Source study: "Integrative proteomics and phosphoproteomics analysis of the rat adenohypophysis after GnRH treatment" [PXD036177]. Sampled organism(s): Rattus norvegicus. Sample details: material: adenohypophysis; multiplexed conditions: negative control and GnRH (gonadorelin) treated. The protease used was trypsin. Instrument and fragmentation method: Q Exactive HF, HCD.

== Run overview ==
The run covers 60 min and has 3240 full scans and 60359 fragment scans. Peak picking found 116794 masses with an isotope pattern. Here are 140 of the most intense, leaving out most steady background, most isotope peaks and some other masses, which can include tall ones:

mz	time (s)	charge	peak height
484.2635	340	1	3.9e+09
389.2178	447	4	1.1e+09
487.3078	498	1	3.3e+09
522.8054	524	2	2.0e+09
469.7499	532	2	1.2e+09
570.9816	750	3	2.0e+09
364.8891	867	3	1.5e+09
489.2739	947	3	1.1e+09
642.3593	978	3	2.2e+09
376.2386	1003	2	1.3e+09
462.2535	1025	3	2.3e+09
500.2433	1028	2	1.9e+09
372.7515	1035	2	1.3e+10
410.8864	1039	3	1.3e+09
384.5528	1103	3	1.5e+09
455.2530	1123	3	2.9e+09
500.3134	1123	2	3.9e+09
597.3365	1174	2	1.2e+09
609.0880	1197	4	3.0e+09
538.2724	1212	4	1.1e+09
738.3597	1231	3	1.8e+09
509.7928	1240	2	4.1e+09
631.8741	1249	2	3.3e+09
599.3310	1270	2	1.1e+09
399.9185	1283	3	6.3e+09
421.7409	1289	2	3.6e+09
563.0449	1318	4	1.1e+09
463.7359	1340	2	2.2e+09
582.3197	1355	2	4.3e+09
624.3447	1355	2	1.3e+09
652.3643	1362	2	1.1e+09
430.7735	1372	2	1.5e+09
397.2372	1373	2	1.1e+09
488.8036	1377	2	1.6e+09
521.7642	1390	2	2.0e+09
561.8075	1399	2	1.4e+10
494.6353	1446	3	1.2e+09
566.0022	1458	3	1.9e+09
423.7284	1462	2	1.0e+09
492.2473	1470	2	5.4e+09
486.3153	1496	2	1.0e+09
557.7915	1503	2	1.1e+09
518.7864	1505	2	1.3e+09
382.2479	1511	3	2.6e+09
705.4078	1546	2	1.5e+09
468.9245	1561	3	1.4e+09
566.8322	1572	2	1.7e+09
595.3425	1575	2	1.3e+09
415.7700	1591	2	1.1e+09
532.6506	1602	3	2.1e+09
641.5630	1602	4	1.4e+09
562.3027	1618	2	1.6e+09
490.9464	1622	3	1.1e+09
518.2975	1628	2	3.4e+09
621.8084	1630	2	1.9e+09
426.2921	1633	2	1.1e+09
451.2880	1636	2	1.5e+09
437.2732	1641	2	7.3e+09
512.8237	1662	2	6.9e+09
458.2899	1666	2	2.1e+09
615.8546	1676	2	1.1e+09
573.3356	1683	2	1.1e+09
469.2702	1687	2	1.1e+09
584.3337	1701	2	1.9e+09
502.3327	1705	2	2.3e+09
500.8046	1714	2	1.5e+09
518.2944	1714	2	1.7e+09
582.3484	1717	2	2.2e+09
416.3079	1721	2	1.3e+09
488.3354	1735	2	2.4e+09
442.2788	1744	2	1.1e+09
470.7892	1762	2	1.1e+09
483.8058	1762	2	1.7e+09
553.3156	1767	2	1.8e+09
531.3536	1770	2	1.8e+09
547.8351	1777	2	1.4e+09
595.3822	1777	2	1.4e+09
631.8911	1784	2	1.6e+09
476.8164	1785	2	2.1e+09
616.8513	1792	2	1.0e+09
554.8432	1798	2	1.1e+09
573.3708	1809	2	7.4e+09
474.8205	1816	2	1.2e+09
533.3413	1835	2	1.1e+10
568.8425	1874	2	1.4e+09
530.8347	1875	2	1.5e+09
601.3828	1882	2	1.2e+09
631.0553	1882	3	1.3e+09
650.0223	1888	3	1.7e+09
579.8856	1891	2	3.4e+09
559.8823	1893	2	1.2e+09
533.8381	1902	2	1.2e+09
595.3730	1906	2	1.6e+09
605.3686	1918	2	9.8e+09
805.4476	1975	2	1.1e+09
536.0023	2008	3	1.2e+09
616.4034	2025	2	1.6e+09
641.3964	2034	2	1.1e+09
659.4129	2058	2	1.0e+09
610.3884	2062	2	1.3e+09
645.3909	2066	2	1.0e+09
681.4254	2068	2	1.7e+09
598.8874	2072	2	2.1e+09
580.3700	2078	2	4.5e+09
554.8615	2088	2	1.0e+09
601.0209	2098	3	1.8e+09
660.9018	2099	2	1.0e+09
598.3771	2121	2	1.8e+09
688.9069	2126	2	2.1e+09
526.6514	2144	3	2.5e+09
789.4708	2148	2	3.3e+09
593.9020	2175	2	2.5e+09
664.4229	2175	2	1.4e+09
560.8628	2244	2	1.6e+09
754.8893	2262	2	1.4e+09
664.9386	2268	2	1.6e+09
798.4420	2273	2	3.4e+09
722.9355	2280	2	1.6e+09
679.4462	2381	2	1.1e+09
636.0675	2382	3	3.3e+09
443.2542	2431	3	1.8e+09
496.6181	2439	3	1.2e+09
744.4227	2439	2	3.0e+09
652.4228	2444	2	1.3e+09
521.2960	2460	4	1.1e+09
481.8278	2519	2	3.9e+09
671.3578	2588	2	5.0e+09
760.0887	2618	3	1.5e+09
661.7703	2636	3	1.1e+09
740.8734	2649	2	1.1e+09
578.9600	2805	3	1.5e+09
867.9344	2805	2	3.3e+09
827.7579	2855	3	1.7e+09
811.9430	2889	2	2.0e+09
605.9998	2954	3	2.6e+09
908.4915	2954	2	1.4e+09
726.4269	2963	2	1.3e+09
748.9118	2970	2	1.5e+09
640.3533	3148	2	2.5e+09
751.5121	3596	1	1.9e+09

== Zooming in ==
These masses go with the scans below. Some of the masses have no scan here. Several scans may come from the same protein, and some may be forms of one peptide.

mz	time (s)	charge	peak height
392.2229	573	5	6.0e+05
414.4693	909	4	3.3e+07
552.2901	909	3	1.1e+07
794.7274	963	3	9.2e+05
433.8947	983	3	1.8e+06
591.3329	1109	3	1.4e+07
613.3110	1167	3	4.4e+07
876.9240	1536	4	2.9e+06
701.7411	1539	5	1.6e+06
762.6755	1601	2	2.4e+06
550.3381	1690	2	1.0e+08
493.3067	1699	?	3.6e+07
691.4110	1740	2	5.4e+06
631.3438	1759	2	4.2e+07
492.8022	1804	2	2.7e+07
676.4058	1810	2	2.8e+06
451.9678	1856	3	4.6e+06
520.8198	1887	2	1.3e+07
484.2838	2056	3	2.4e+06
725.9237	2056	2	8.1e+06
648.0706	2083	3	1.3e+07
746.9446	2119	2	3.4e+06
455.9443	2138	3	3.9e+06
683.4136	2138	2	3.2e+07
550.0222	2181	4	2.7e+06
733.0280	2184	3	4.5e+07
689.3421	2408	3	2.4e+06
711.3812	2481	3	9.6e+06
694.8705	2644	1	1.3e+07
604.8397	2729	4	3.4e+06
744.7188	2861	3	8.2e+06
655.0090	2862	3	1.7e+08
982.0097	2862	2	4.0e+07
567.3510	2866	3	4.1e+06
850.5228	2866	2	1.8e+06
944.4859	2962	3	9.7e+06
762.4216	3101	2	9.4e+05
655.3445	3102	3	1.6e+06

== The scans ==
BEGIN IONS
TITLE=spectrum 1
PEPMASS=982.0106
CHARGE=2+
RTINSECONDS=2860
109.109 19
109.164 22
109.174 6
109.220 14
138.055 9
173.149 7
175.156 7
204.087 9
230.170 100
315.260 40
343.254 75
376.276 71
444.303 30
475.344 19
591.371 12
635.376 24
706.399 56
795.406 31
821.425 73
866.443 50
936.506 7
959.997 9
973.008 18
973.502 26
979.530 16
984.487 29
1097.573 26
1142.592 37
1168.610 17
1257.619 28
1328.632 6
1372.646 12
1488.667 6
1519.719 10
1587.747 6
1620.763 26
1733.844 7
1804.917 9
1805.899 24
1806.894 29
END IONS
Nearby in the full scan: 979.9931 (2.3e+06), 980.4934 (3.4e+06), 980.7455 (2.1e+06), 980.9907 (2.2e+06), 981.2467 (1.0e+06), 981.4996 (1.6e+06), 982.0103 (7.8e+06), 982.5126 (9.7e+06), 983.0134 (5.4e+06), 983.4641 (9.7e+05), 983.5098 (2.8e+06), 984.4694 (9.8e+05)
Putative peptide: (tmt)-ITFDDYIAC(cam)C(cam)VK(tmt), 99%
From: Sorcin (Sri, A0ABK0LNI2)
Labelled peaks:
y1 +K(tmt) 376.276
y2 +V 475.344
y3 +C(cam) 635.376
y4 +C(cam) 795.406
y5 +A 866.443
y6 +I 979.530
y7 +Y 1142.592
y8 +D 1257.619
y9 +D 1372.646
y10 +F 1519.719
y11 +T 1620.763
b1 +(tmt)-I 343.254
b2 +T 444.303
b3 +F 591.371
b4 +D 706.399
b5 +D 821.425
b6 +Y 984.487
b7 +I 1097.573
b8 +A 1168.610
b9 +C(cam) 1328.632
b10 +C(cam) 1488.667
b11 +V 1587.747
a1 315.260
p-H2O 2+ 973.008
p-NH3 2+ 973.502
tag ion 230.170

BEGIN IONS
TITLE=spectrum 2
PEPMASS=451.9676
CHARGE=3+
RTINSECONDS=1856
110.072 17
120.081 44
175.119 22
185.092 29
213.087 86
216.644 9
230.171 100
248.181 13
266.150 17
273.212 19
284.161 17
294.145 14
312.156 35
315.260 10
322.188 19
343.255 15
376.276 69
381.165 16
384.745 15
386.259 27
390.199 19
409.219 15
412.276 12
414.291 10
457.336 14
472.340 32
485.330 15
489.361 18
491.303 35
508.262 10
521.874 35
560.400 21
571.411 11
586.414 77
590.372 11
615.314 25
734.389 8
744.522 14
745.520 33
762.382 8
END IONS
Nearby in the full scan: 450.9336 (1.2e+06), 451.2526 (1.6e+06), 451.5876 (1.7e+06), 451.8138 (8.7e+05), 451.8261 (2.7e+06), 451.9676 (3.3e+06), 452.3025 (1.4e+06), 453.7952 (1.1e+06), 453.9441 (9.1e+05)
Putative peptide: no confident match

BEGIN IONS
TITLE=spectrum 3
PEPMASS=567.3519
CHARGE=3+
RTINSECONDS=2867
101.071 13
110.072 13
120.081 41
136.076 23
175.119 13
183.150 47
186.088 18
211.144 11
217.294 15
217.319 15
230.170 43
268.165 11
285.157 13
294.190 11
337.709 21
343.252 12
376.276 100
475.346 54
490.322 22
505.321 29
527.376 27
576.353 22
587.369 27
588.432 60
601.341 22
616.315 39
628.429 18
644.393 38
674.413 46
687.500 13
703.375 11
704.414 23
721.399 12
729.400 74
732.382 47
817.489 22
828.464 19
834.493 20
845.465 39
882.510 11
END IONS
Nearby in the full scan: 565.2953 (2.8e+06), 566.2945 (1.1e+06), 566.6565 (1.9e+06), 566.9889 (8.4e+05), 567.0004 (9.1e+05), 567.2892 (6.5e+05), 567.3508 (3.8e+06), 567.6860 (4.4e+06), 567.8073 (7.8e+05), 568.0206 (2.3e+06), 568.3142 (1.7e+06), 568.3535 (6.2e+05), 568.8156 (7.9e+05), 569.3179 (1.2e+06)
Putative peptide: (tmt)-DAEALVGQVLVK(tmt), 99%
From: Conserved oligomeric Golgi complex subunit 2 (Cog2, A6KJ08)
Labelled peaks:
y1 +K(tmt) 376.276
y2 +V 475.346
y3 +L 588.432
y4 +V 687.500
b4 616.315
b5 +L 729.400
b6 +V 828.464
int(VGQ) 285.157
Imm-Q 101.071
tag ion 230.170

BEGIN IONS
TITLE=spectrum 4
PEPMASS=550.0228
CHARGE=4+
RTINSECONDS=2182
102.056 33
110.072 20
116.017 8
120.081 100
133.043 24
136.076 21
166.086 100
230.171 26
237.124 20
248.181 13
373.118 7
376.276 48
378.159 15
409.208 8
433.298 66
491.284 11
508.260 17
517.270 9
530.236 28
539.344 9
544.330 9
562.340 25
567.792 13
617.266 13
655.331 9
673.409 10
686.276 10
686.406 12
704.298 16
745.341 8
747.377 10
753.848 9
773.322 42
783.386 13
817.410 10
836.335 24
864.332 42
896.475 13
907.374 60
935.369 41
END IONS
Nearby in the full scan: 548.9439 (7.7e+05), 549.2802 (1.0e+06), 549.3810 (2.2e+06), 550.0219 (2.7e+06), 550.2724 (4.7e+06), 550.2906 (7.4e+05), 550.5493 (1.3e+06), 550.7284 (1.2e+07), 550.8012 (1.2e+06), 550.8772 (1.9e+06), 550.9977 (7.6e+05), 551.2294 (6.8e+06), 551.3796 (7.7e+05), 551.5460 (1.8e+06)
Putative peptide: (tmt)-DYFQIHTPC(cam)DEEGK(tmt), 99%
From: Similar to RIKEN cDNA 9330182L06 (Predicted), isoform CRA_a (Elapor2, A6K224)
Labelled peaks:
y1 +K(tmt) 376.276
y2 +G 433.298
y3 +E 562.340
b2 +(tmt)-DY 508.260
b3 +F 655.331
b4 +Q 783.386
b5 +I 896.475
b6 2+ +H 517.270
b7 2+ +T 567.792
b10 2+ +PC(cam)D 753.848
y3-H2O 544.330
b10-NH3 2+ 745.341
int(PC(cam)D) 373.118
Imm-E 102.056
Imm-H 110.072
Imm-F 120.081
Imm-C(cam) 133.043
Imm-Y 136.076
tag ion 230.171

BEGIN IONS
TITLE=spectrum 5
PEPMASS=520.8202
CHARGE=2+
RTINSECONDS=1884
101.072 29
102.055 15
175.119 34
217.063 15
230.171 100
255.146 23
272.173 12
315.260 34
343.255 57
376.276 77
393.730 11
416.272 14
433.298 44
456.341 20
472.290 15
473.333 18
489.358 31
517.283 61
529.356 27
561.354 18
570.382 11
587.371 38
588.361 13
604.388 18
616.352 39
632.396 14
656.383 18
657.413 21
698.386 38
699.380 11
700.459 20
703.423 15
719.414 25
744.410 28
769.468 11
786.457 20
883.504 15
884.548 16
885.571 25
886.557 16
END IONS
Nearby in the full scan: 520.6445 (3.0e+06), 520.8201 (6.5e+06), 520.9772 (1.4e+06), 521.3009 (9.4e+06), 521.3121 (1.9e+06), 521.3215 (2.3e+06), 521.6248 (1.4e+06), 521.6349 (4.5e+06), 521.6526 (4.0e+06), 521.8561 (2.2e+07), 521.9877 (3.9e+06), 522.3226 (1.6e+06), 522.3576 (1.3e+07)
Putative peptide: (tmt)-LPESIPR, 70% / (tmt)-IPESLPR, 25%
The sequence fits with Ile and with Leu.
From: E3 ubiquitin-protein ligase (Dtx3l, A6IRE9)
Labelled peaks (top candidate):
y1 +R 175.119
y2 +P 272.173
y4 +SI 472.290
y6 +PE 698.386
b1 +(tmt)-L 343.255
b4 +PES 656.383
b5 +I 769.468
y2-NH3 255.146
a1 315.260
Imm-E 102.055
tag ion 230.171

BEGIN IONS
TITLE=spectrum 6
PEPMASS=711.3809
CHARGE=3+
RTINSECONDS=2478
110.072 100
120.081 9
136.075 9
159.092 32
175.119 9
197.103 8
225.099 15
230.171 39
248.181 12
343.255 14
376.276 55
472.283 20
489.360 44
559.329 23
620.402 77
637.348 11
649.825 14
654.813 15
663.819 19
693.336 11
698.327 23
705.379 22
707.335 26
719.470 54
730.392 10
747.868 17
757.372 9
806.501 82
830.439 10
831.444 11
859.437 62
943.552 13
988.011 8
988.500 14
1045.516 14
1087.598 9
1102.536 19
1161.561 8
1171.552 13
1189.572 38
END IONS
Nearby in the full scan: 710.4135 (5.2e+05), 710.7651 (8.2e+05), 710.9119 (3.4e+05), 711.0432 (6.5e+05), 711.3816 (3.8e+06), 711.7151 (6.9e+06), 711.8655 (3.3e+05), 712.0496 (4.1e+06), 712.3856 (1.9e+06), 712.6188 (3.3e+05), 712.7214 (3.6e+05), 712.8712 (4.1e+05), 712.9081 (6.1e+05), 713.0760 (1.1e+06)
Putative peptide: (tmt)-LTDNGEWGSHSVMLK(tmt), 99%
From: Similar to RIKEN cDNA 9330182L06 (Predicted), isoform CRA_a (Elapor2, A6K224)
Labelled peaks:
y1 +K(tmt) 376.276
y2 +L 489.360
y3 +M 620.402
y4 +V 719.470
y5 +S 806.501
y6 2+ +H 472.283
y9 2+ +WGS 637.348
b1 +(tmt)-L 343.255
b3 +TD 559.329
b5 +NG 730.392
b6 +E 859.437
b7 +W 1045.516
b8 +G 1102.536
b9 +S 1189.572
b10 2+ +H 663.819
b11 2+ +S 707.335
b9-H2O 1171.552
b10-H2O 2+ 654.813
b11-H2O 2+ 698.327
b12-H2O 2+ 747.868
a6 831.444
p-H2O 3+ 705.379
int(SH-CO) 197.103
int(SH) 225.099
Imm-H 110.072
Imm-W 159.092
tag ion 230.171

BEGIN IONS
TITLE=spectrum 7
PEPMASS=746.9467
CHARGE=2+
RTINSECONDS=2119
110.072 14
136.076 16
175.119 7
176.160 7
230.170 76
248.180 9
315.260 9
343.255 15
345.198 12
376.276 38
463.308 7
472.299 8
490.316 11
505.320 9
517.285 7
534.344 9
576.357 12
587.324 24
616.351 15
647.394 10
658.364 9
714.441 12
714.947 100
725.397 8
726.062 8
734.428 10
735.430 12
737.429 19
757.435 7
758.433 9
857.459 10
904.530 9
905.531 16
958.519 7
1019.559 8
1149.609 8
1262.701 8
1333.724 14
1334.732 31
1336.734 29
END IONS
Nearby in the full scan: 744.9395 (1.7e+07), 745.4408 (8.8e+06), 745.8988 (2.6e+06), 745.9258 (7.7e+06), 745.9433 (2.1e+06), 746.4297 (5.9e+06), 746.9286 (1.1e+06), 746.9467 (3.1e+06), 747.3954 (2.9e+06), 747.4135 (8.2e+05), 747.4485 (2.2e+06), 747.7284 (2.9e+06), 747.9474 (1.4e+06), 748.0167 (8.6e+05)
Putative peptide: (tmt)-TAM(ox)VELINK(tmt), 60% / (tmt)-LEQVLSSMK(tmt), 5% / another sequence or form, 35%
The evidence is split between these peptides.
From: Conserved oligomeric Golgi complex subunit 2 (Cog2, A6KJ08), if the peptide is right
Labelled peaks (top candidate):
y1 +K(tmt) 376.276
y2 +N 490.316
p-CH4SO 2+ 714.947
tag ion 230.170

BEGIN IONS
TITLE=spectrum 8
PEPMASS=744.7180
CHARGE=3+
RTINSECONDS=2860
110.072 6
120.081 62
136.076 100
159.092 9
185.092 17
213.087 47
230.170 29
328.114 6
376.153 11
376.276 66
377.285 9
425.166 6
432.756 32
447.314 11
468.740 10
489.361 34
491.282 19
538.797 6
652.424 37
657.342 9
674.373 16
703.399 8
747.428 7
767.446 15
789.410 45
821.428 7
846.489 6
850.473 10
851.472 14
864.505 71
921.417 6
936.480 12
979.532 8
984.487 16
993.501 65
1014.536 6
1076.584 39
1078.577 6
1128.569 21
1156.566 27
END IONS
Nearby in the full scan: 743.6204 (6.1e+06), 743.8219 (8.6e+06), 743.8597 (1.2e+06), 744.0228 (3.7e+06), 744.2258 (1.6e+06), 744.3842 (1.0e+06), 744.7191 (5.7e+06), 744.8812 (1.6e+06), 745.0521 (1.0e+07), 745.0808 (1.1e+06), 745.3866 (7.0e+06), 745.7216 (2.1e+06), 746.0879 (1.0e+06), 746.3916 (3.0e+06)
Putative peptide: (tmt)-FGGPSNFGYPDPDYLK(tmt), 99%
From: E3 ubiquitin-protein ligase (Dtx3l, A6IRE9)
Labelled peaks:
y1 +K(tmt) 376.276
y2 +L 489.361
y3 +Y 652.424
y4 +D 767.446
y5 +P 864.505
y5 2+ 432.756
y6 +D 979.532
y7 +P 1076.584
y7 2+ 538.797
b3 +(tmt)-FGG 491.282
b6 +PSN 789.410
b7 +F 936.480
b8 +G 993.501
b9 +Y 1156.566
y5-H2O 846.489
a9 1128.569
int(PS) 185.092
int(PD) 213.087
int(DPD) 328.114
int(YPD) 376.153
int(PDPD) 425.166
Imm-F 120.081
Imm-Y 136.076
tag ion 230.170

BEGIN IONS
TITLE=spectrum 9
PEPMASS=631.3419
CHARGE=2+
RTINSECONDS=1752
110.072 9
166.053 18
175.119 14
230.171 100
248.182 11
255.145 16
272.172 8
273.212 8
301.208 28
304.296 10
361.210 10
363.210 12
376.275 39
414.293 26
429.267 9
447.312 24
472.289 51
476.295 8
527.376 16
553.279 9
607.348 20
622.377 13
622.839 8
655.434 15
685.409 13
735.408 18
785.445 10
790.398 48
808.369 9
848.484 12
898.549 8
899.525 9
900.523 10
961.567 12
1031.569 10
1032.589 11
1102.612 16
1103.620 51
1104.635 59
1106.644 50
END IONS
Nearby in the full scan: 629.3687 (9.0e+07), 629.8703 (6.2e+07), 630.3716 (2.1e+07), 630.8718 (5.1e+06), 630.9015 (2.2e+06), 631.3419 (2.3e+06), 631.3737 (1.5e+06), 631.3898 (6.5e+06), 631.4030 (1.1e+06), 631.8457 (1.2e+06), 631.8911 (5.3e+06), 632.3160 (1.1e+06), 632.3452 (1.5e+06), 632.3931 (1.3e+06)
Putative peptide: (tmt)-TLC(cam)ADLSPR, 90%
From: Xaa-Pro aminopeptidase 1 (Xpnpep1, O54975)
Labelled peaks:
y1 +R 175.119
y2 +P 272.172
y4 +LS 472.289
b5 790.398
y2-NH3 255.145
p-NH3 2+ 622.839
tag ion 230.171
Further peaks fit a co-eluting peptide: (tmt)-ALIQC(cam)AK(tmt), charge 2, m/z 631.39; its peaks: y1 376.275, b2 414.293, y2 447.312, b3 527.376, y3 607.348, b4 655.434, y5 848.484, y6 961.567

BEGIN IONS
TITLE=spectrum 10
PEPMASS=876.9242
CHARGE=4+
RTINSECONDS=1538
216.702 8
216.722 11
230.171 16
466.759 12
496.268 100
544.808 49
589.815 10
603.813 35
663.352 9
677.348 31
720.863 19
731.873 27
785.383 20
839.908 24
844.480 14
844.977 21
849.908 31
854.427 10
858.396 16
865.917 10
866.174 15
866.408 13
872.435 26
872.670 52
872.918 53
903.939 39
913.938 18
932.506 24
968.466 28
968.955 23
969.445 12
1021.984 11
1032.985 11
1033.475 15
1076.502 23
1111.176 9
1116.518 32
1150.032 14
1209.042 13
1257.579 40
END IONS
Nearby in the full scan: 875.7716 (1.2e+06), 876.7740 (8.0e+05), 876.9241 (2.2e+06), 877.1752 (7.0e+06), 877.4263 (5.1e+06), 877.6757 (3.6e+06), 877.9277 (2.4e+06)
Putative peptide: (tmt)-C(cam)K(tmt)EDSQFSEEGASEC(cam)VDRPPC(cam)TTK(tmt), 90%
From: Similar to RIKEN cDNA 9330182L06 (Predicted), isoform CRA_a (Elapor2, A6K224)
Labelled peaks:
y6 932.506
y6 2+ 466.759
y7 2+ +R 544.808
y10 2+ +C(cam)VD 731.873
y12 2+ +SE 839.908
y14 2+ +GA 903.939
y15 2+ +E 968.466
y16 2+ +E 1032.985
y17 2+ +S 1076.502
y18 2+ +F 1150.032
y20 2+ +SQ 1257.579
b4 2+ 496.268
b6 2+ +SQ 603.813
b7 2+ +F 677.348
b8 2+ +S 720.863
b9 2+ +E 785.383
b10 2+ +E 849.908
b12 2+ +GA 913.938
b14 2+ +SE 1021.984
b17 2+ +C(cam)VD 1209.042
b18 3+ +R 858.396
p-NH3 4+ 872.670
tag ion 230.171
p-NH3 4+ M+1 872.918

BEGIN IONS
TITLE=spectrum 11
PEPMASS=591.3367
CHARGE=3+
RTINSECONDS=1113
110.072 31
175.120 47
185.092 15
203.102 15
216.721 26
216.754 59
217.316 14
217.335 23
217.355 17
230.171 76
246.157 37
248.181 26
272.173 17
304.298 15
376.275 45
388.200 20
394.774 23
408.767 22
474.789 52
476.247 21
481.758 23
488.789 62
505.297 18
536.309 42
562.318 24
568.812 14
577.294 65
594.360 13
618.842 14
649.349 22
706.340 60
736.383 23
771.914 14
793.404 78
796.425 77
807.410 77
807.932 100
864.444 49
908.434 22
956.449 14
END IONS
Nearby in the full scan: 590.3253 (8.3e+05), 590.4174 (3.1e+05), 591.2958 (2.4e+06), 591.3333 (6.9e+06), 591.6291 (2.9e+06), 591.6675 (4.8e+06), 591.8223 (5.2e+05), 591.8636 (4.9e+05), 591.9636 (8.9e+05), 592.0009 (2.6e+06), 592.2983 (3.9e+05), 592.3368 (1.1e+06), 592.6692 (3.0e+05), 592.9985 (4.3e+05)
Putative peptide: (tmt)-K(tmt)QTC(cam)PYC(cam)K(tmt), 90%
From: Ring finger protein 121 (Rnf121, A0A8I6AJW1)
Labelled peaks:
y1 +K(tmt) 376.275
y2 +C(cam) 536.309
y4 +PY 796.425
y5 +C(cam) 956.449
b3 2+ +(tmt)-K(tmt)QT 408.767
b4 2+ +C(cam) 488.789
b6 2+ +PY 618.842
tag ion 230.171

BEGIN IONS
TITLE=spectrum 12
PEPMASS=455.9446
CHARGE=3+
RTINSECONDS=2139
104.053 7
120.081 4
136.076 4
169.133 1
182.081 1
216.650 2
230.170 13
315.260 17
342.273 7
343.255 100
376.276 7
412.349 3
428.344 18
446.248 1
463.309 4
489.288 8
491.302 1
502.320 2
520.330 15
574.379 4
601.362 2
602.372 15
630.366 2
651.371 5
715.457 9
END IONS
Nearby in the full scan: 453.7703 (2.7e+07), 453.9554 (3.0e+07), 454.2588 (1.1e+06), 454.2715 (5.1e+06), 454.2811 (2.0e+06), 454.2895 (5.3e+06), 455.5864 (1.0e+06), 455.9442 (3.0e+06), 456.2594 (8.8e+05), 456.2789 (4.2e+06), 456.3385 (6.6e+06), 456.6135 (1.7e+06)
Putative peptide: (tmt)-TTGILMGSK(tmt), 99%
From: Similar to RIKEN cDNA 9330182L06 (Predicted), isoform CRA_a (Elapor2, A6K224)
Labelled peaks:
y1 +K(tmt) 376.276
y2 +S 463.309
y3 +G 520.330
y4 +M 651.371
b3 +(tmt)-TTG 489.288
b4 +I 602.372
b5 +L 715.457
y3-H2O 502.320
a4 574.379
Imm-M 104.053
tag ion 230.170

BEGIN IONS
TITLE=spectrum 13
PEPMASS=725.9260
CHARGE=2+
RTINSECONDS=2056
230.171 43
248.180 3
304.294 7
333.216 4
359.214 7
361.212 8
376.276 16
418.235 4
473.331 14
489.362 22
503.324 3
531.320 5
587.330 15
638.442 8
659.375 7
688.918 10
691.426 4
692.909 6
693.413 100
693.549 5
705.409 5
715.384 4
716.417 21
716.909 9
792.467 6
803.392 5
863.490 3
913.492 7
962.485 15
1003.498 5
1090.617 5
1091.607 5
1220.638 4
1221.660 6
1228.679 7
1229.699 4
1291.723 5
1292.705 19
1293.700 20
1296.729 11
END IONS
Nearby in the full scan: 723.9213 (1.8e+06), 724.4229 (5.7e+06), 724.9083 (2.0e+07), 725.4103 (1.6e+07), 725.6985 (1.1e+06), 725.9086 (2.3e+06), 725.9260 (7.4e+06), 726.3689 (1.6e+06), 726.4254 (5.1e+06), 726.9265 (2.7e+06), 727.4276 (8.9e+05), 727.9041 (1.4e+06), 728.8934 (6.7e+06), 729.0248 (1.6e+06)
Putative peptide: (tmt)-MGLQTSDIK(tmt), 90%
From: Conserved oligomeric Golgi complex subunit 2 (Cog2, A6KJ08)
Labelled peaks:
y1 +K(tmt) 376.276
y2 +I 489.362
y4 +SD 691.426
y5 +T 792.467
y8 +GLQ 1090.617
b1 +(tmt)-M 361.212
b2 +G 418.235
b3 +L 531.320
b4 +Q 659.375
b7 +TSD 962.485
a1 333.216
a3 503.324
p-H2O 2+ 716.909
tag ion 230.171

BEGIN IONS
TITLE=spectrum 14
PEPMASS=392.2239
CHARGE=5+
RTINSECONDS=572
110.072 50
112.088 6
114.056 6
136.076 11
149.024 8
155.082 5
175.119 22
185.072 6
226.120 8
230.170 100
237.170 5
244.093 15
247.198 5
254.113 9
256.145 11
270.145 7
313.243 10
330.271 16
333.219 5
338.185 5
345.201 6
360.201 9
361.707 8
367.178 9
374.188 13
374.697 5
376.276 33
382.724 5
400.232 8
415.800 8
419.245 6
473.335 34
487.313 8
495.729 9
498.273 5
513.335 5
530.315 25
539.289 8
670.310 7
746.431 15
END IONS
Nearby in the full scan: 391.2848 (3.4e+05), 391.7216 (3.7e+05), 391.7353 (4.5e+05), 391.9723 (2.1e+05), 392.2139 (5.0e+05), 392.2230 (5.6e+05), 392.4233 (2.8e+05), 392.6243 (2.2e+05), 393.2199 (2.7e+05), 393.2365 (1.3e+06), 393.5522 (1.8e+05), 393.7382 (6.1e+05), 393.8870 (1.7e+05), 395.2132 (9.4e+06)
Putative peptide: (tmt)-DGHYSNSHK(tmt)PK(tmt), 99%
From: Peptidyl-prolyl cis-trans isomerase (Ppil4, D4AEG3)
Labelled peaks:
y1 +K(tmt) 376.276
y2 +P 473.335
y2 2+ 237.170
y3 2+ +K(tmt) 415.800
b1 +(tmt)-D 345.201
b3 +GH 539.289
b3 2+ 270.145
b7 2+ 495.729
Imm-H 110.072
Imm-Y 136.076
tag ion 230.170

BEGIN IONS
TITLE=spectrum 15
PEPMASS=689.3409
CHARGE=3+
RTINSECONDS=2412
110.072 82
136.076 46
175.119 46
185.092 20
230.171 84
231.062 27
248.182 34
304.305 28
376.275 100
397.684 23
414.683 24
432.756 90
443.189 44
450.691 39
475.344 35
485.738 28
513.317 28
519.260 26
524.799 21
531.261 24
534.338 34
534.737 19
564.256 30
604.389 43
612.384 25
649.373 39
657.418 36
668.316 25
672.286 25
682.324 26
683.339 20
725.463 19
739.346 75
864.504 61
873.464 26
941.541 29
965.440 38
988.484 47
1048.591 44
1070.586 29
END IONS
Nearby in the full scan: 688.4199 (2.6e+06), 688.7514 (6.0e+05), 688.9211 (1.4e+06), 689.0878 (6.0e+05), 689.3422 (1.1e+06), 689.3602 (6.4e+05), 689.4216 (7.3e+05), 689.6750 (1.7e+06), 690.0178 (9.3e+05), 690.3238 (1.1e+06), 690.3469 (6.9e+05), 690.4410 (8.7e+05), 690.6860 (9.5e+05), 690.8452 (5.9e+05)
Putative peptide: (tmt)-DSSYGPEIDSHDFVLR, 99%
From: CMP-N-acetylneuraminate-beta-galactosamide-alpha-2,3-sialyltransferase 1 (St3gal1, Q6H8N0)
Labelled peaks:
y1 +R 175.119
y4 +FVL 534.338
y5 +D 649.373
y7 +SH 873.464
y8 +D 988.484
b3 +(tmt)-DSS 519.260
b4 +Y 682.324
b5 +G 739.346
b7 +PE 965.440
y8-H2O 2+ 485.738
p-H2O 3+ 683.339
Imm-H 110.072
Imm-Y 136.076
tag ion 230.171

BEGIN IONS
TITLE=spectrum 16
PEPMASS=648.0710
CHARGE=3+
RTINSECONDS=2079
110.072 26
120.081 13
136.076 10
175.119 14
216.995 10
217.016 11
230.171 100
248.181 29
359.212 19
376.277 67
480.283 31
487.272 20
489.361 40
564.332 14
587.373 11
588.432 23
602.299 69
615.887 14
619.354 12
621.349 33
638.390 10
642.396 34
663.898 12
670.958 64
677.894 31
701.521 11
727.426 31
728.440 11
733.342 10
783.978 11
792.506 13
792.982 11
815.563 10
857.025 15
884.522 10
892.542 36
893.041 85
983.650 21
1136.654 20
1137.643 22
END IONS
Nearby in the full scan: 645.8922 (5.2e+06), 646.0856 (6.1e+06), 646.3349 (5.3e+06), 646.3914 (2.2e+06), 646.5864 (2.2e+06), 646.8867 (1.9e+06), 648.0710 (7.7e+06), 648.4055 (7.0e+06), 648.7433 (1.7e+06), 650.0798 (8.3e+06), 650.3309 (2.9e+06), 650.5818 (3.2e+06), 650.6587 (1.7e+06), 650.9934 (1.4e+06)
Putative peptide: (tmt)-EQDK(tmt)PANLVLK(tmt), 99%
From: Peptidyl-prolyl cis-trans isomerase (Ppil4, D4AEG3)
Labelled peaks:
y1 +K(tmt) 376.277
y2 +L 489.361
y3 +V 588.432
y4 +L 701.521
y5 +N 815.563
y7 +PA 983.650
y8 2+ +K(tmt) 670.958
y10 2+ +QD 792.506
b1 +(tmt)-E 359.212
b2 +Q 487.272
b3 +D 602.299
b4 2+ +K(tmt) 480.283
b6 2+ +PA 564.332
b7 2+ +N 621.349
b8 2+ +L 677.894
b9 2+ +V 727.426
b10 2+ +L 783.978
p-NH3 3+ 642.396
tag ion 230.171

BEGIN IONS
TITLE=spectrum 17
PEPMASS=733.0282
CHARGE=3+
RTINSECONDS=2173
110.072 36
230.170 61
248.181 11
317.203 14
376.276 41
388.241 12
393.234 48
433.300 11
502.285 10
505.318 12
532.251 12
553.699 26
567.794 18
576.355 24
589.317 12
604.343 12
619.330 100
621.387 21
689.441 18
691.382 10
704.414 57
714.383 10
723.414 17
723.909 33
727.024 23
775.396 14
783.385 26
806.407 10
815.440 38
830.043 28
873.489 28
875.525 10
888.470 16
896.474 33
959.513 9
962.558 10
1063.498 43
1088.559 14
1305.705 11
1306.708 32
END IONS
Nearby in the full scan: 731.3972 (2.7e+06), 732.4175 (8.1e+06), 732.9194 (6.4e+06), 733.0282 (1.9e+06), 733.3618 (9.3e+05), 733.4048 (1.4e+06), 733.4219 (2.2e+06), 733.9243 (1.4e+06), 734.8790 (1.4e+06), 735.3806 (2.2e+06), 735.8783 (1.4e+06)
Same neutral mass as scan 4, at another charge and at about the same time. The peaks in common include that scan's b4, b5, b7 2+, y1 and y2.
Putative peptide: (tmt)-DYFQIHTPC(cam)DEEGK(tmt), 98%
From: Similar to RIKEN cDNA 9330182L06 (Predicted), isoform CRA_a (Elapor2, A6K224)
Labelled peaks:
y1 +K(tmt) 376.276
y2 +G 433.300
y4 +EE 691.382
y5 +D 806.407
y7 +PC(cam) 1063.498
y7 2+ 532.251
b4 783.385
b5 +I 896.474
b7 2+ +HT 567.794
a1 317.203
p-H2O 3+ 727.024
Imm-H 110.072
tag ion 230.170

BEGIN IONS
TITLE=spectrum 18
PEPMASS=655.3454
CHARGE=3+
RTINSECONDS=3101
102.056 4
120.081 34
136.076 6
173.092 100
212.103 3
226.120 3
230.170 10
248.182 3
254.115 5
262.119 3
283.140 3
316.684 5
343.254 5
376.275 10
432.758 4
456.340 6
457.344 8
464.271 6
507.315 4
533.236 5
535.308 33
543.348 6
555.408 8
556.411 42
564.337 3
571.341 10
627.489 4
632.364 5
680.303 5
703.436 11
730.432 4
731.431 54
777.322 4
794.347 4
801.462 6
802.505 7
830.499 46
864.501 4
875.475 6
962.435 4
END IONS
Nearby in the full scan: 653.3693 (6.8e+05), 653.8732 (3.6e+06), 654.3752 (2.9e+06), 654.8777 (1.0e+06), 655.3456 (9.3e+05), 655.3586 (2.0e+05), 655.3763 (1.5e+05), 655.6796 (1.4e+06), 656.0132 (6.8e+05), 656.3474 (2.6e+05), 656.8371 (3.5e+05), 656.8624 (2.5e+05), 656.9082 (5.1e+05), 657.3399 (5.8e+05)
Putative peptide: (tmt)-FSAPVVPSSFNFGGPAPG, 90%
From: Importin 7 (Predicted), isoform CRA_c (Ipo7, A6I801)
Labelled peaks:
y2 +PG 173.092
b2 +(tmt)-FS 464.271
b3 +A 535.308
b4 +P 632.364
b5 +V 731.431
b6 +V 830.499
y3-H2O 226.120
a3 507.315
a5 703.436
a6 802.505
int(GGP) 212.103
int(FN) 262.119
int(GGPA) 283.140
int(PSSFN) 533.236
int(PSSFNF) 680.303
Imm-F 120.081
tag ion 230.170

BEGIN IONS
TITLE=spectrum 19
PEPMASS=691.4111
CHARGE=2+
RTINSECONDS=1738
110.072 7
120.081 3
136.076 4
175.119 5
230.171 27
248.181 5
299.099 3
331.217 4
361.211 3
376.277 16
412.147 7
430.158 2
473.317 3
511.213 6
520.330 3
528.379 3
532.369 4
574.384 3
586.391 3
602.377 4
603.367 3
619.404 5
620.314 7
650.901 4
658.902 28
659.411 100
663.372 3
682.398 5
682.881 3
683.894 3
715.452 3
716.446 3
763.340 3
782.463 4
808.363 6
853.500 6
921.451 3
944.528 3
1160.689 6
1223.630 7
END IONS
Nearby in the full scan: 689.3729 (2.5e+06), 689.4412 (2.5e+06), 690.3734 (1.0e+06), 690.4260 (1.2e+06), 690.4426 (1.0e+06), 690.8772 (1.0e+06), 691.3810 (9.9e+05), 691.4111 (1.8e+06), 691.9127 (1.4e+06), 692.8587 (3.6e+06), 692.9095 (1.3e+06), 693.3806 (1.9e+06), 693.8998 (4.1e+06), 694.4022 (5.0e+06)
Against scan 12, the neutral mass is about 16.00 Da heavier. Shared peaks include scan 12's b4, b5, y1 and y3.
Putative peptide: (tmt)-TTGILM(ox)GSK(tmt), 90%
From: Similar to RIKEN cDNA 9330182L06 (Predicted), isoform CRA_a (Elapor2, A6K224)
Labelled peaks:
y1 +K(tmt) 376.277
y3 +GS 520.330
b1 +(tmt)-T 331.217
b4 +TGI 602.377
b5 +L 715.452
y4-CH4SO 603.367
p-CH4SO 2+ 659.411
p-H2O 2+ 682.398
tag ion 230.171

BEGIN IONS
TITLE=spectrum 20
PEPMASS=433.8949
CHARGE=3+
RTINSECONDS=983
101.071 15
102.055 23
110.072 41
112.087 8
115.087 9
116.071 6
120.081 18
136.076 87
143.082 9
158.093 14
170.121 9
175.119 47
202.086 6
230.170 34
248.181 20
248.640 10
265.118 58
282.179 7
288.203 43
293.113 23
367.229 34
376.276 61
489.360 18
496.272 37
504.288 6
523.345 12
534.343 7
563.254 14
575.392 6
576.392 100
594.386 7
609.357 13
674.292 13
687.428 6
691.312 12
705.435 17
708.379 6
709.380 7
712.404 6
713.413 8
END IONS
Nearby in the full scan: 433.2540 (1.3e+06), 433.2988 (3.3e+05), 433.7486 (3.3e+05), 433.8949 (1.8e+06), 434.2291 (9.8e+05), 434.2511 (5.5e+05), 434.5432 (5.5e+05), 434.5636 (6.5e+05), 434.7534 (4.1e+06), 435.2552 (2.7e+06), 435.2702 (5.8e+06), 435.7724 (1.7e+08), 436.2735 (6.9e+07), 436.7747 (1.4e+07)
Putative peptide: (tmt)-HELQC(cam)DLR, 99%
From: Activating molecule in BECN1-regulated autophagy protein 1 (Ambra1, F1LNQ2)
Labelled peaks:
y1 +R 175.119
y2 +L 288.203
b1 +(tmt)-H 367.229
b2 +E 496.272
b2 2+ 248.640
b3 +L 609.357
y1-NH3 158.093
y5-NH3 674.292
Imm-Q 101.071
Imm-E 102.055
Imm-H 110.072
Imm-R-NH3 112.087
tag ion 230.170

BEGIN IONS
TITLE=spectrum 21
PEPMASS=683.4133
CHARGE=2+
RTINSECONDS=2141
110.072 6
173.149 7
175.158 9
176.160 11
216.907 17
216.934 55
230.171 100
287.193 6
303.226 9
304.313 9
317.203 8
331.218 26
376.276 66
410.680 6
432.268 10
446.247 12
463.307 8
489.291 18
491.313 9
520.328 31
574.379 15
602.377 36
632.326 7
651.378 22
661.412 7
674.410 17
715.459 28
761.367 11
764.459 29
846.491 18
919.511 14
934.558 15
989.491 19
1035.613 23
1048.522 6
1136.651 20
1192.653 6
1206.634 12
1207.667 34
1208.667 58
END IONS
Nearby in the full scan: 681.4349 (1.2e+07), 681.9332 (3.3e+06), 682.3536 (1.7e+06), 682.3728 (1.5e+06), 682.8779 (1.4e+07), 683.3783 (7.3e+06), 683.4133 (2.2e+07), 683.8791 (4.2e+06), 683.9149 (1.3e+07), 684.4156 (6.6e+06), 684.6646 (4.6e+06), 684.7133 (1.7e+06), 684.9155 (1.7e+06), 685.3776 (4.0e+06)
Same neutral mass as scan 12, in a different charge state and at about the same time. Recurring here: that scan's b3, b4, b5, y1, y2, y3 and y4.
Putative peptide: (tmt)-TTGILMGSK(tmt), 99%
From: Similar to RIKEN cDNA 9330182L06 (Predicted), isoform CRA_a (Elapor2, A6K224)
Labelled peaks:
y1 +K(tmt) 376.276
y2 +S 463.307
y3 +G 520.328
y4 +M 651.378
y5 +L 764.459
y7 +GI 934.558
y8 +T 1035.613
b1 +(tmt)-T 331.218
b2 +T 432.268
b3 +G 489.291
b4 +I 602.377
b5 +L 715.459
b6 +M 846.491
a1 303.226
a4 574.379
p-H2O 2+ 674.410
tag ion 230.171

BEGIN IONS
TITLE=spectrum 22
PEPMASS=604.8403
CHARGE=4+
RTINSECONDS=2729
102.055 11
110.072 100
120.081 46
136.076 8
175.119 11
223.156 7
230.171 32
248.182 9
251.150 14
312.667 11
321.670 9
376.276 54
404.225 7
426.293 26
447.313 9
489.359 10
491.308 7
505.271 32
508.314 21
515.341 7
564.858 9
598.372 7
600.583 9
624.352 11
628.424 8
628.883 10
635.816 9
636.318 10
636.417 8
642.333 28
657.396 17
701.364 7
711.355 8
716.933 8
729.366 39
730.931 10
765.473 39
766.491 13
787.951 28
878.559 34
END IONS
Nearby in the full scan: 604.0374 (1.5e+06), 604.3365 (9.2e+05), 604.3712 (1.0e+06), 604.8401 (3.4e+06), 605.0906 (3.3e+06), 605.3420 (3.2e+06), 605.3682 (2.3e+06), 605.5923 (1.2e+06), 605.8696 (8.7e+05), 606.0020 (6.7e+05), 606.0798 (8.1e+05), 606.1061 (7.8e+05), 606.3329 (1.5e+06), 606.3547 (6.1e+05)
Putative peptide: (tmt)-PVPLELHIQGFNISHTQTR, 99%
From: U5 small nuclear ribonucleoprotein 200 kDa helicase (Snrnp200, F1LNJ2)
Labelled peaks:
y1 +R 175.119
y3 +QT 404.225
y4 +T 505.271
y5 +H 642.333
y5 2+ 321.670
y6 +S 729.366
y12 2+ 701.364
b2 +(tmt)-PV 426.293
b5 +PLE 765.473
b6 +L 878.559
b7 2+ +H 508.314
b8 2+ +I 564.858
b9 2+ +Q 628.883
b10 2+ +G 657.396
b11 2+ +F 730.931
b12 2+ +N 787.951
y5-H2O 2+ 312.667
y6-H2O 711.355
y11-H2O 2+ 635.816
y11-NH3 2+ 636.318
p-NH3 4+ 600.583
int(LH-CO) 223.156
int(LH) 251.150
Imm-E 102.055
Imm-H 110.072
Imm-F 120.081
tag ion 230.171

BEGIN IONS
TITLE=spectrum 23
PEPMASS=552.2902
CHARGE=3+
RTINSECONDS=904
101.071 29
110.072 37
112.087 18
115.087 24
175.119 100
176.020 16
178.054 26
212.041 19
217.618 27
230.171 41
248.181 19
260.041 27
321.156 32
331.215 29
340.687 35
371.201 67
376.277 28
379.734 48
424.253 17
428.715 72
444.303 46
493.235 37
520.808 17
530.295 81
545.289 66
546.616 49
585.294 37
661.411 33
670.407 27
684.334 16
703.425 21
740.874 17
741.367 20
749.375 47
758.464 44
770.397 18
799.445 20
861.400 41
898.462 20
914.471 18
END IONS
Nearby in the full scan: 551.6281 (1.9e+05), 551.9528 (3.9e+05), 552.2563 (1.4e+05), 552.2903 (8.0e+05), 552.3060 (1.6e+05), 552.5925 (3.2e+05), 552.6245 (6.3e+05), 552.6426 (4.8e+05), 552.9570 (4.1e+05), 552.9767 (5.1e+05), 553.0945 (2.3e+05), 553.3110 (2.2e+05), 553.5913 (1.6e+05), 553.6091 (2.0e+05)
Putative peptide: (tmt)-TIPEEDRHC(cam)IR, 99%
From: Importin 7 (Predicted), isoform CRA_c (Ipo7, A6I801)
Labelled peaks:
y1 +R 175.119
y4 +HC(cam)I 585.294
y5 2+ +R 371.201
y6 2+ +D 428.715
y7 2+ +E 493.235
b1 +(tmt)-T 331.215
b2 +I 444.303
b5 +PEE 799.445
b6 +D 914.471
b9 2+ +RHC(cam) 684.334
b10 2+ +I 740.874
p-NH3 3+ 546.616
Imm-H 110.072
Imm-R-NH3 112.087
tag ion 230.171

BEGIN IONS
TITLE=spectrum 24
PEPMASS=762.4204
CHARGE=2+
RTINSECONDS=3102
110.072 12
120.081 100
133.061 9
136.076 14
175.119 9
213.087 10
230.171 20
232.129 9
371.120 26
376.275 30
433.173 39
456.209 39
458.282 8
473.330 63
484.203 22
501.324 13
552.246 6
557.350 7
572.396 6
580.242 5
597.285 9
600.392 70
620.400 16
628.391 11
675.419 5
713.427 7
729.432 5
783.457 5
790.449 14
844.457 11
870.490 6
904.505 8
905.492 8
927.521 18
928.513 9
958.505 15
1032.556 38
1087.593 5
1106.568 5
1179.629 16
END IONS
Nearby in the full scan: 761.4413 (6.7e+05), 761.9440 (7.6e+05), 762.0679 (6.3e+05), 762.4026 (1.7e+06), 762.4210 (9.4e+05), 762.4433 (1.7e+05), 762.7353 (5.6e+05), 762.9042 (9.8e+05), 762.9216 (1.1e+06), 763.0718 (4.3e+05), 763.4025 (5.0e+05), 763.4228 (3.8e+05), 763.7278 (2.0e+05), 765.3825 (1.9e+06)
Putative peptide: (tmt)-GTIVPGYDFLVN, 99%
From: Conserved oligomeric Golgi complex subunit 2 (Cog2, A6KJ08)
Labelled peaks:
y1 +N 133.061
y2 +V 232.129
b3 +(tmt)-GTI 501.324
b4 +V 600.392
b8 1032.556
b9 +F 1179.629
a3 473.330
a4 572.396
int(PGYD) 433.173
int(PGYDF) 580.242
Imm-F 120.081
Imm-Y 136.076
tag ion 230.171

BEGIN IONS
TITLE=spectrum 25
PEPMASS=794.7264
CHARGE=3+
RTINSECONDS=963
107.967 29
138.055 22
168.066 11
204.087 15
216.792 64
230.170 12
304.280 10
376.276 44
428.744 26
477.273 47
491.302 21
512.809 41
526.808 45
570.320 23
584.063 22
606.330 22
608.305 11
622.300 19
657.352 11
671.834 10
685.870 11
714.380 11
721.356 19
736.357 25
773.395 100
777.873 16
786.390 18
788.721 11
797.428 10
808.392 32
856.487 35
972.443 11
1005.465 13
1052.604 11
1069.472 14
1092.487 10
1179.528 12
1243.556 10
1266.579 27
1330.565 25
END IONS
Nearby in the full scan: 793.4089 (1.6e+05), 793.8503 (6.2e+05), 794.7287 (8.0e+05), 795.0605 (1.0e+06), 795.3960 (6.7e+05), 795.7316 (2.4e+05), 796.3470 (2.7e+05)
Putative peptide: (tmt)-RSPATNPVSSSGGM(ox)SDDDK(tmt), 99%
From: Conserved oligomeric Golgi complex subunit 2 (Cog2, A6KJ08)
Labelled peaks:
y1 +K(tmt) 376.276
y2 +D 491.302
y3 +D 606.330
y4 +D 721.356
y5 +S 808.392
y8 +GGM(ox) 1069.472
y11 +SSS 1330.565
b6 856.487
b6 2+ 428.744
b7 2+ +P 477.273
b8 +V 1052.604
b8 2+ 526.808
b9 2+ +S 570.320
b11 2+ +SS 657.352
b12 2+ +G 685.870
b13 2+ +G 714.380
y8-CH4SO 1005.465
y10-CH4SO 1179.528
p-CH4SO 3+ 773.395
p-H2O 3+ 788.721
tag ion 230.170

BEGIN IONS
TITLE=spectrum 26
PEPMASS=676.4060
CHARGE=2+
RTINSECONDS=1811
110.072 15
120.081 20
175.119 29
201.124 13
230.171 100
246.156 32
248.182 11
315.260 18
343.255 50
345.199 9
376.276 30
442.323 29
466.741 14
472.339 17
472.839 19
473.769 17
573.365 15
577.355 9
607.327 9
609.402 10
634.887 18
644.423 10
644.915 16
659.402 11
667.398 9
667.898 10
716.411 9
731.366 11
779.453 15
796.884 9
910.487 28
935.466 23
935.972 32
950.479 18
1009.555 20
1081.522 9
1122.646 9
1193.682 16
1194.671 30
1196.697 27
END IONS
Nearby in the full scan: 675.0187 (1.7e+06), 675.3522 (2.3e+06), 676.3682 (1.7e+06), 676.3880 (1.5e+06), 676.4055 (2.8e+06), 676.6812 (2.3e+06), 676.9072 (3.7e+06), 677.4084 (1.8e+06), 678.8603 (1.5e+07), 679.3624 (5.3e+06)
Putative peptide: (tmt)-LVMTTNSK(tmt), 99%
From: Similar to RIKEN cDNA 9330182L06 (Predicted), isoform CRA_a (Elapor2, A6K224)
Labelled peaks:
y1 +K(tmt) 376.276
y3 +NS 577.355
y5 +TT 779.453
y6 +M 910.487
y7 +V 1009.555
b1 +(tmt)-L 343.255
b2 +V 442.323
b3 +M 573.365
a1 315.260
p-H2O 2+ 667.398
p-NH3 2+ 667.898
tag ion 230.171

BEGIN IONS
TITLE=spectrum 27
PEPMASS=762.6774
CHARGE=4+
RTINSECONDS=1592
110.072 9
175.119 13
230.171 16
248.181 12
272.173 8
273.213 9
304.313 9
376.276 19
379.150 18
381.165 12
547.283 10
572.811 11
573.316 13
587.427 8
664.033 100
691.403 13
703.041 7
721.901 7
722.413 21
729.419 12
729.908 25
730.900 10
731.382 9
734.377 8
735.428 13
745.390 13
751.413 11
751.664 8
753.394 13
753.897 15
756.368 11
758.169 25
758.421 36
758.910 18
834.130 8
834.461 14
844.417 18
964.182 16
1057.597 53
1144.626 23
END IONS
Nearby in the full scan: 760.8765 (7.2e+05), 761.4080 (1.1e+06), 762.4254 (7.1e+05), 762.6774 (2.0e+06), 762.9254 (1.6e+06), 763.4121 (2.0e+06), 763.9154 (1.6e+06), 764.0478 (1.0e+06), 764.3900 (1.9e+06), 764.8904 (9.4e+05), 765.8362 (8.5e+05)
Putative peptide: (tmt)-K(tmt)PEEDLRPRPPSLTQPAETPSSR at M+1, 85% / another sequence or form, 15%
From: E3 ubiquitin-protein ligase (Dtx3l, A6IRE9)
Labelled peaks:
y1 +R 175.119
y5 547.283
y8 +PAE 844.417
y14 2+ 734.377
y18 3+ 664.033
y20 3+ +ED 745.390
b1 +(tmt)-K(tmt) 587.427
b5 1057.597
b18 3+ 834.130
p-NH3 4+ 758.169
tag ion 230.171
p-NH3 4+ M+1 758.421
b18 3+ M+1 834.461

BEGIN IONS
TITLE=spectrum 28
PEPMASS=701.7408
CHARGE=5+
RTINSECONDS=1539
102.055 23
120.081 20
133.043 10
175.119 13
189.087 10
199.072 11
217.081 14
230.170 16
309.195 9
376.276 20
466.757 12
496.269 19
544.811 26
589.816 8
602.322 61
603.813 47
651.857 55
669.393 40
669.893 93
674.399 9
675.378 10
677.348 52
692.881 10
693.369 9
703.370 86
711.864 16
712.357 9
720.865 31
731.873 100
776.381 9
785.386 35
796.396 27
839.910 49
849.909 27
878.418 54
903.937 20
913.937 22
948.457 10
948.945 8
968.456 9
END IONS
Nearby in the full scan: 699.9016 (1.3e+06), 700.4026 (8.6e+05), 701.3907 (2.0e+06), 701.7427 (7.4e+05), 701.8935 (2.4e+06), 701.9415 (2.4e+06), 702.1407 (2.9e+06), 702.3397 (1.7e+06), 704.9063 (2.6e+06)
The same neutral mass as scan 10, in a different charge state and at about the same time. Shared peaks include that scan's b10 2+, b12 2+, y6 2+, y7 2+, y10 2+, y12 2+, y14 2+ and y15 2+.
Putative peptide: (tmt)-C(cam)K(tmt)EDSQFSEEGASEC(cam)VDRPPC(cam)TTK(tmt), 99%
From: Similar to RIKEN cDNA 9330182L06 (Predicted), isoform CRA_a (Elapor2, A6K224)
Labelled peaks:
y1 +K(tmt) 376.276
y6 2+ 466.757
y7 2+ +R 544.811
y8 2+ +D 602.322
y9 2+ +V 651.857
y10 2+ +C(cam) 731.873
y11 2+ +E 796.396
y12 2+ +S 839.910
y14 2+ +GA 903.937
y15 2+ +E 968.456
b4 2+ 496.269
b6 2+ +SQ 603.813
b7 2+ +F 677.348
b8 2+ +S 720.865
b9 2+ +E 785.386
b10 2+ +E 849.909
b11 2+ +G 878.418
b12 2+ +A 913.937
b8-H2O 2+ 711.864
b8-NH3 2+ 712.357
b9-H2O 2+ 776.381
b13-H2O 2+ 948.457
b13-NH3 2+ 948.945
int(SE-CO) 189.087
int(SE-H2O) 199.072
int(SE) 217.081
Imm-E 102.055
Imm-F 120.081
Imm-C(cam) 133.043
tag ion 230.170

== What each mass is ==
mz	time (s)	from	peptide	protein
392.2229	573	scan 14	(tmt)-DGHYSNSHK(tmt)PK(tmt)	Ppil4
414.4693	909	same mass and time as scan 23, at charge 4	(tmt)-TIPEEDRHC(cam)IR	Ipo7
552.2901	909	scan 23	(tmt)-TIPEEDRHC(cam)IR	Ipo7
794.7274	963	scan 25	(tmt)-RSPATNPVSSSGGM(ox)SDDDK(tmt)	Cog2
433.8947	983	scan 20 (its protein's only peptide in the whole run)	(tmt)-HELQC(cam)DLR	Ambra1 (rests on one peptide)
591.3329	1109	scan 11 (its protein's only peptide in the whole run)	(tmt)-K(tmt)QTC(cam)PYC(cam)K(tmt)	Rnf121 (rests on one peptide)
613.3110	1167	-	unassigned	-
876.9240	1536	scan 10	(tmt)-C(cam)K(tmt)EDSQFSEEGASEC(cam)VDRPPC(cam)TTK(tmt)	Elapor2
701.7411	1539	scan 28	(tmt)-C(cam)K(tmt)EDSQFSEEGASEC(cam)VDRPPC(cam)TTK(tmt)	Elapor2
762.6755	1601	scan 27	(tmt)-K(tmt)PEEDLRPRPPSLTQPAETPSSR at M+1	Dtx3l
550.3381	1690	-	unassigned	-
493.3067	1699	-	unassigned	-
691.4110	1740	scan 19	(tmt)-TTGILM(ox)GSK(tmt)	Elapor2
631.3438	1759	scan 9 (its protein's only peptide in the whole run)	(tmt)-TLC(cam)ADLSPR	Xpnpep1 (rests on one peptide)
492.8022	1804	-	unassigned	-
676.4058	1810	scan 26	(tmt)-LVMTTNSK(tmt)	Elapor2
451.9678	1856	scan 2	unassigned	-
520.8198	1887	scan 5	(tmt)-LPESIPR (I or L uncertain)	Dtx3l
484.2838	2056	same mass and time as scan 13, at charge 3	(tmt)-MGLQTSDIK(tmt)	Cog2
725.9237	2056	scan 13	(tmt)-MGLQTSDIK(tmt)	Cog2
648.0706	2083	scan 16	(tmt)-EQDK(tmt)PANLVLK(tmt)	Ppil4
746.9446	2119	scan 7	(tmt)-TAM(ox)VELINK(tmt) (uncertain)	Cog2, if the peptide is right
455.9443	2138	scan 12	(tmt)-TTGILMGSK(tmt)	Elapor2
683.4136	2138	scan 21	(tmt)-TTGILMGSK(tmt)	Elapor2
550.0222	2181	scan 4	(tmt)-DYFQIHTPC(cam)DEEGK(tmt)	Elapor2
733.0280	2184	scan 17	(tmt)-DYFQIHTPC(cam)DEEGK(tmt)	Elapor2
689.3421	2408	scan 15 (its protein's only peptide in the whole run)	(tmt)-DSSYGPEIDSHDFVLR	St3gal1 (rests on one peptide)
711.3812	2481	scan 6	(tmt)-LTDNGEWGSHSVMLK(tmt)	Elapor2
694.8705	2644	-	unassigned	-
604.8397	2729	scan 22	(tmt)-PVPLELHIQGFNISHTQTR	Snrnp200
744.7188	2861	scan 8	(tmt)-FGGPSNFGYPDPDYLK(tmt)	Dtx3l
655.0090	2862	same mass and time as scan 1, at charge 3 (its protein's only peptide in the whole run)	(tmt)-ITFDDYIAC(cam)C(cam)VK(tmt)	Sri (rests on one peptide)
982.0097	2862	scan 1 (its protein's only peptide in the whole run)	(tmt)-ITFDDYIAC(cam)C(cam)VK(tmt)	Sri (rests on one peptide)
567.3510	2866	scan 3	(tmt)-DAEALVGQVLVK(tmt)	Cog2
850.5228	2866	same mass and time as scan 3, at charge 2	(tmt)-DAEALVGQVLVK(tmt)	Cog2
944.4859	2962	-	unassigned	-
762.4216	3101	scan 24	(tmt)-GTIVPGYDFLVN	Cog2
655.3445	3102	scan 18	(tmt)-FSAPVVPSSFNFGGPAPG	Ipo7

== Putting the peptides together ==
- Scans 3, 13, 24 and 25: 4 peptides of Conserved oligomeric Golgi complex subunit 2 (Cog2, A6KJ08). These scans cover residues 242-253, 303-314, 664-682 and 701-709 of its 730 residues. Scan 7 may belong here too.
- Scans 4, 6, 10, 12, 17, 19, 21, 26 and 28: 5 peptides of Similar to RIKEN cDNA 9330182L06 (Predicted), isoform CRA_a (Elapor2, A6K224). These scans cover residues 236-250, 260-268, 325-362 and 961-968 of its 1027 residues.
- Scans 5, 8 and 27: 3 peptides of E3 ubiquitin-protein ligase (Dtx3l, A6IRE9). These scans cover residues 15-21, 90-112 and 724-739 of its 751 residues.
- Scans 14 and 16: 2 peptides of Peptidyl-prolyl cis-trans isomerase (Ppil4, D4AEG3). These scans cover residues 342-352 and 450-460 of its 492 residues.
- Scans 18 and 23: 2 peptides of Importin 7 (Predicted), isoform CRA_c (Ipo7, A6I801). These scans cover residues 82-92 and 1019-1036 of its 1038 residues.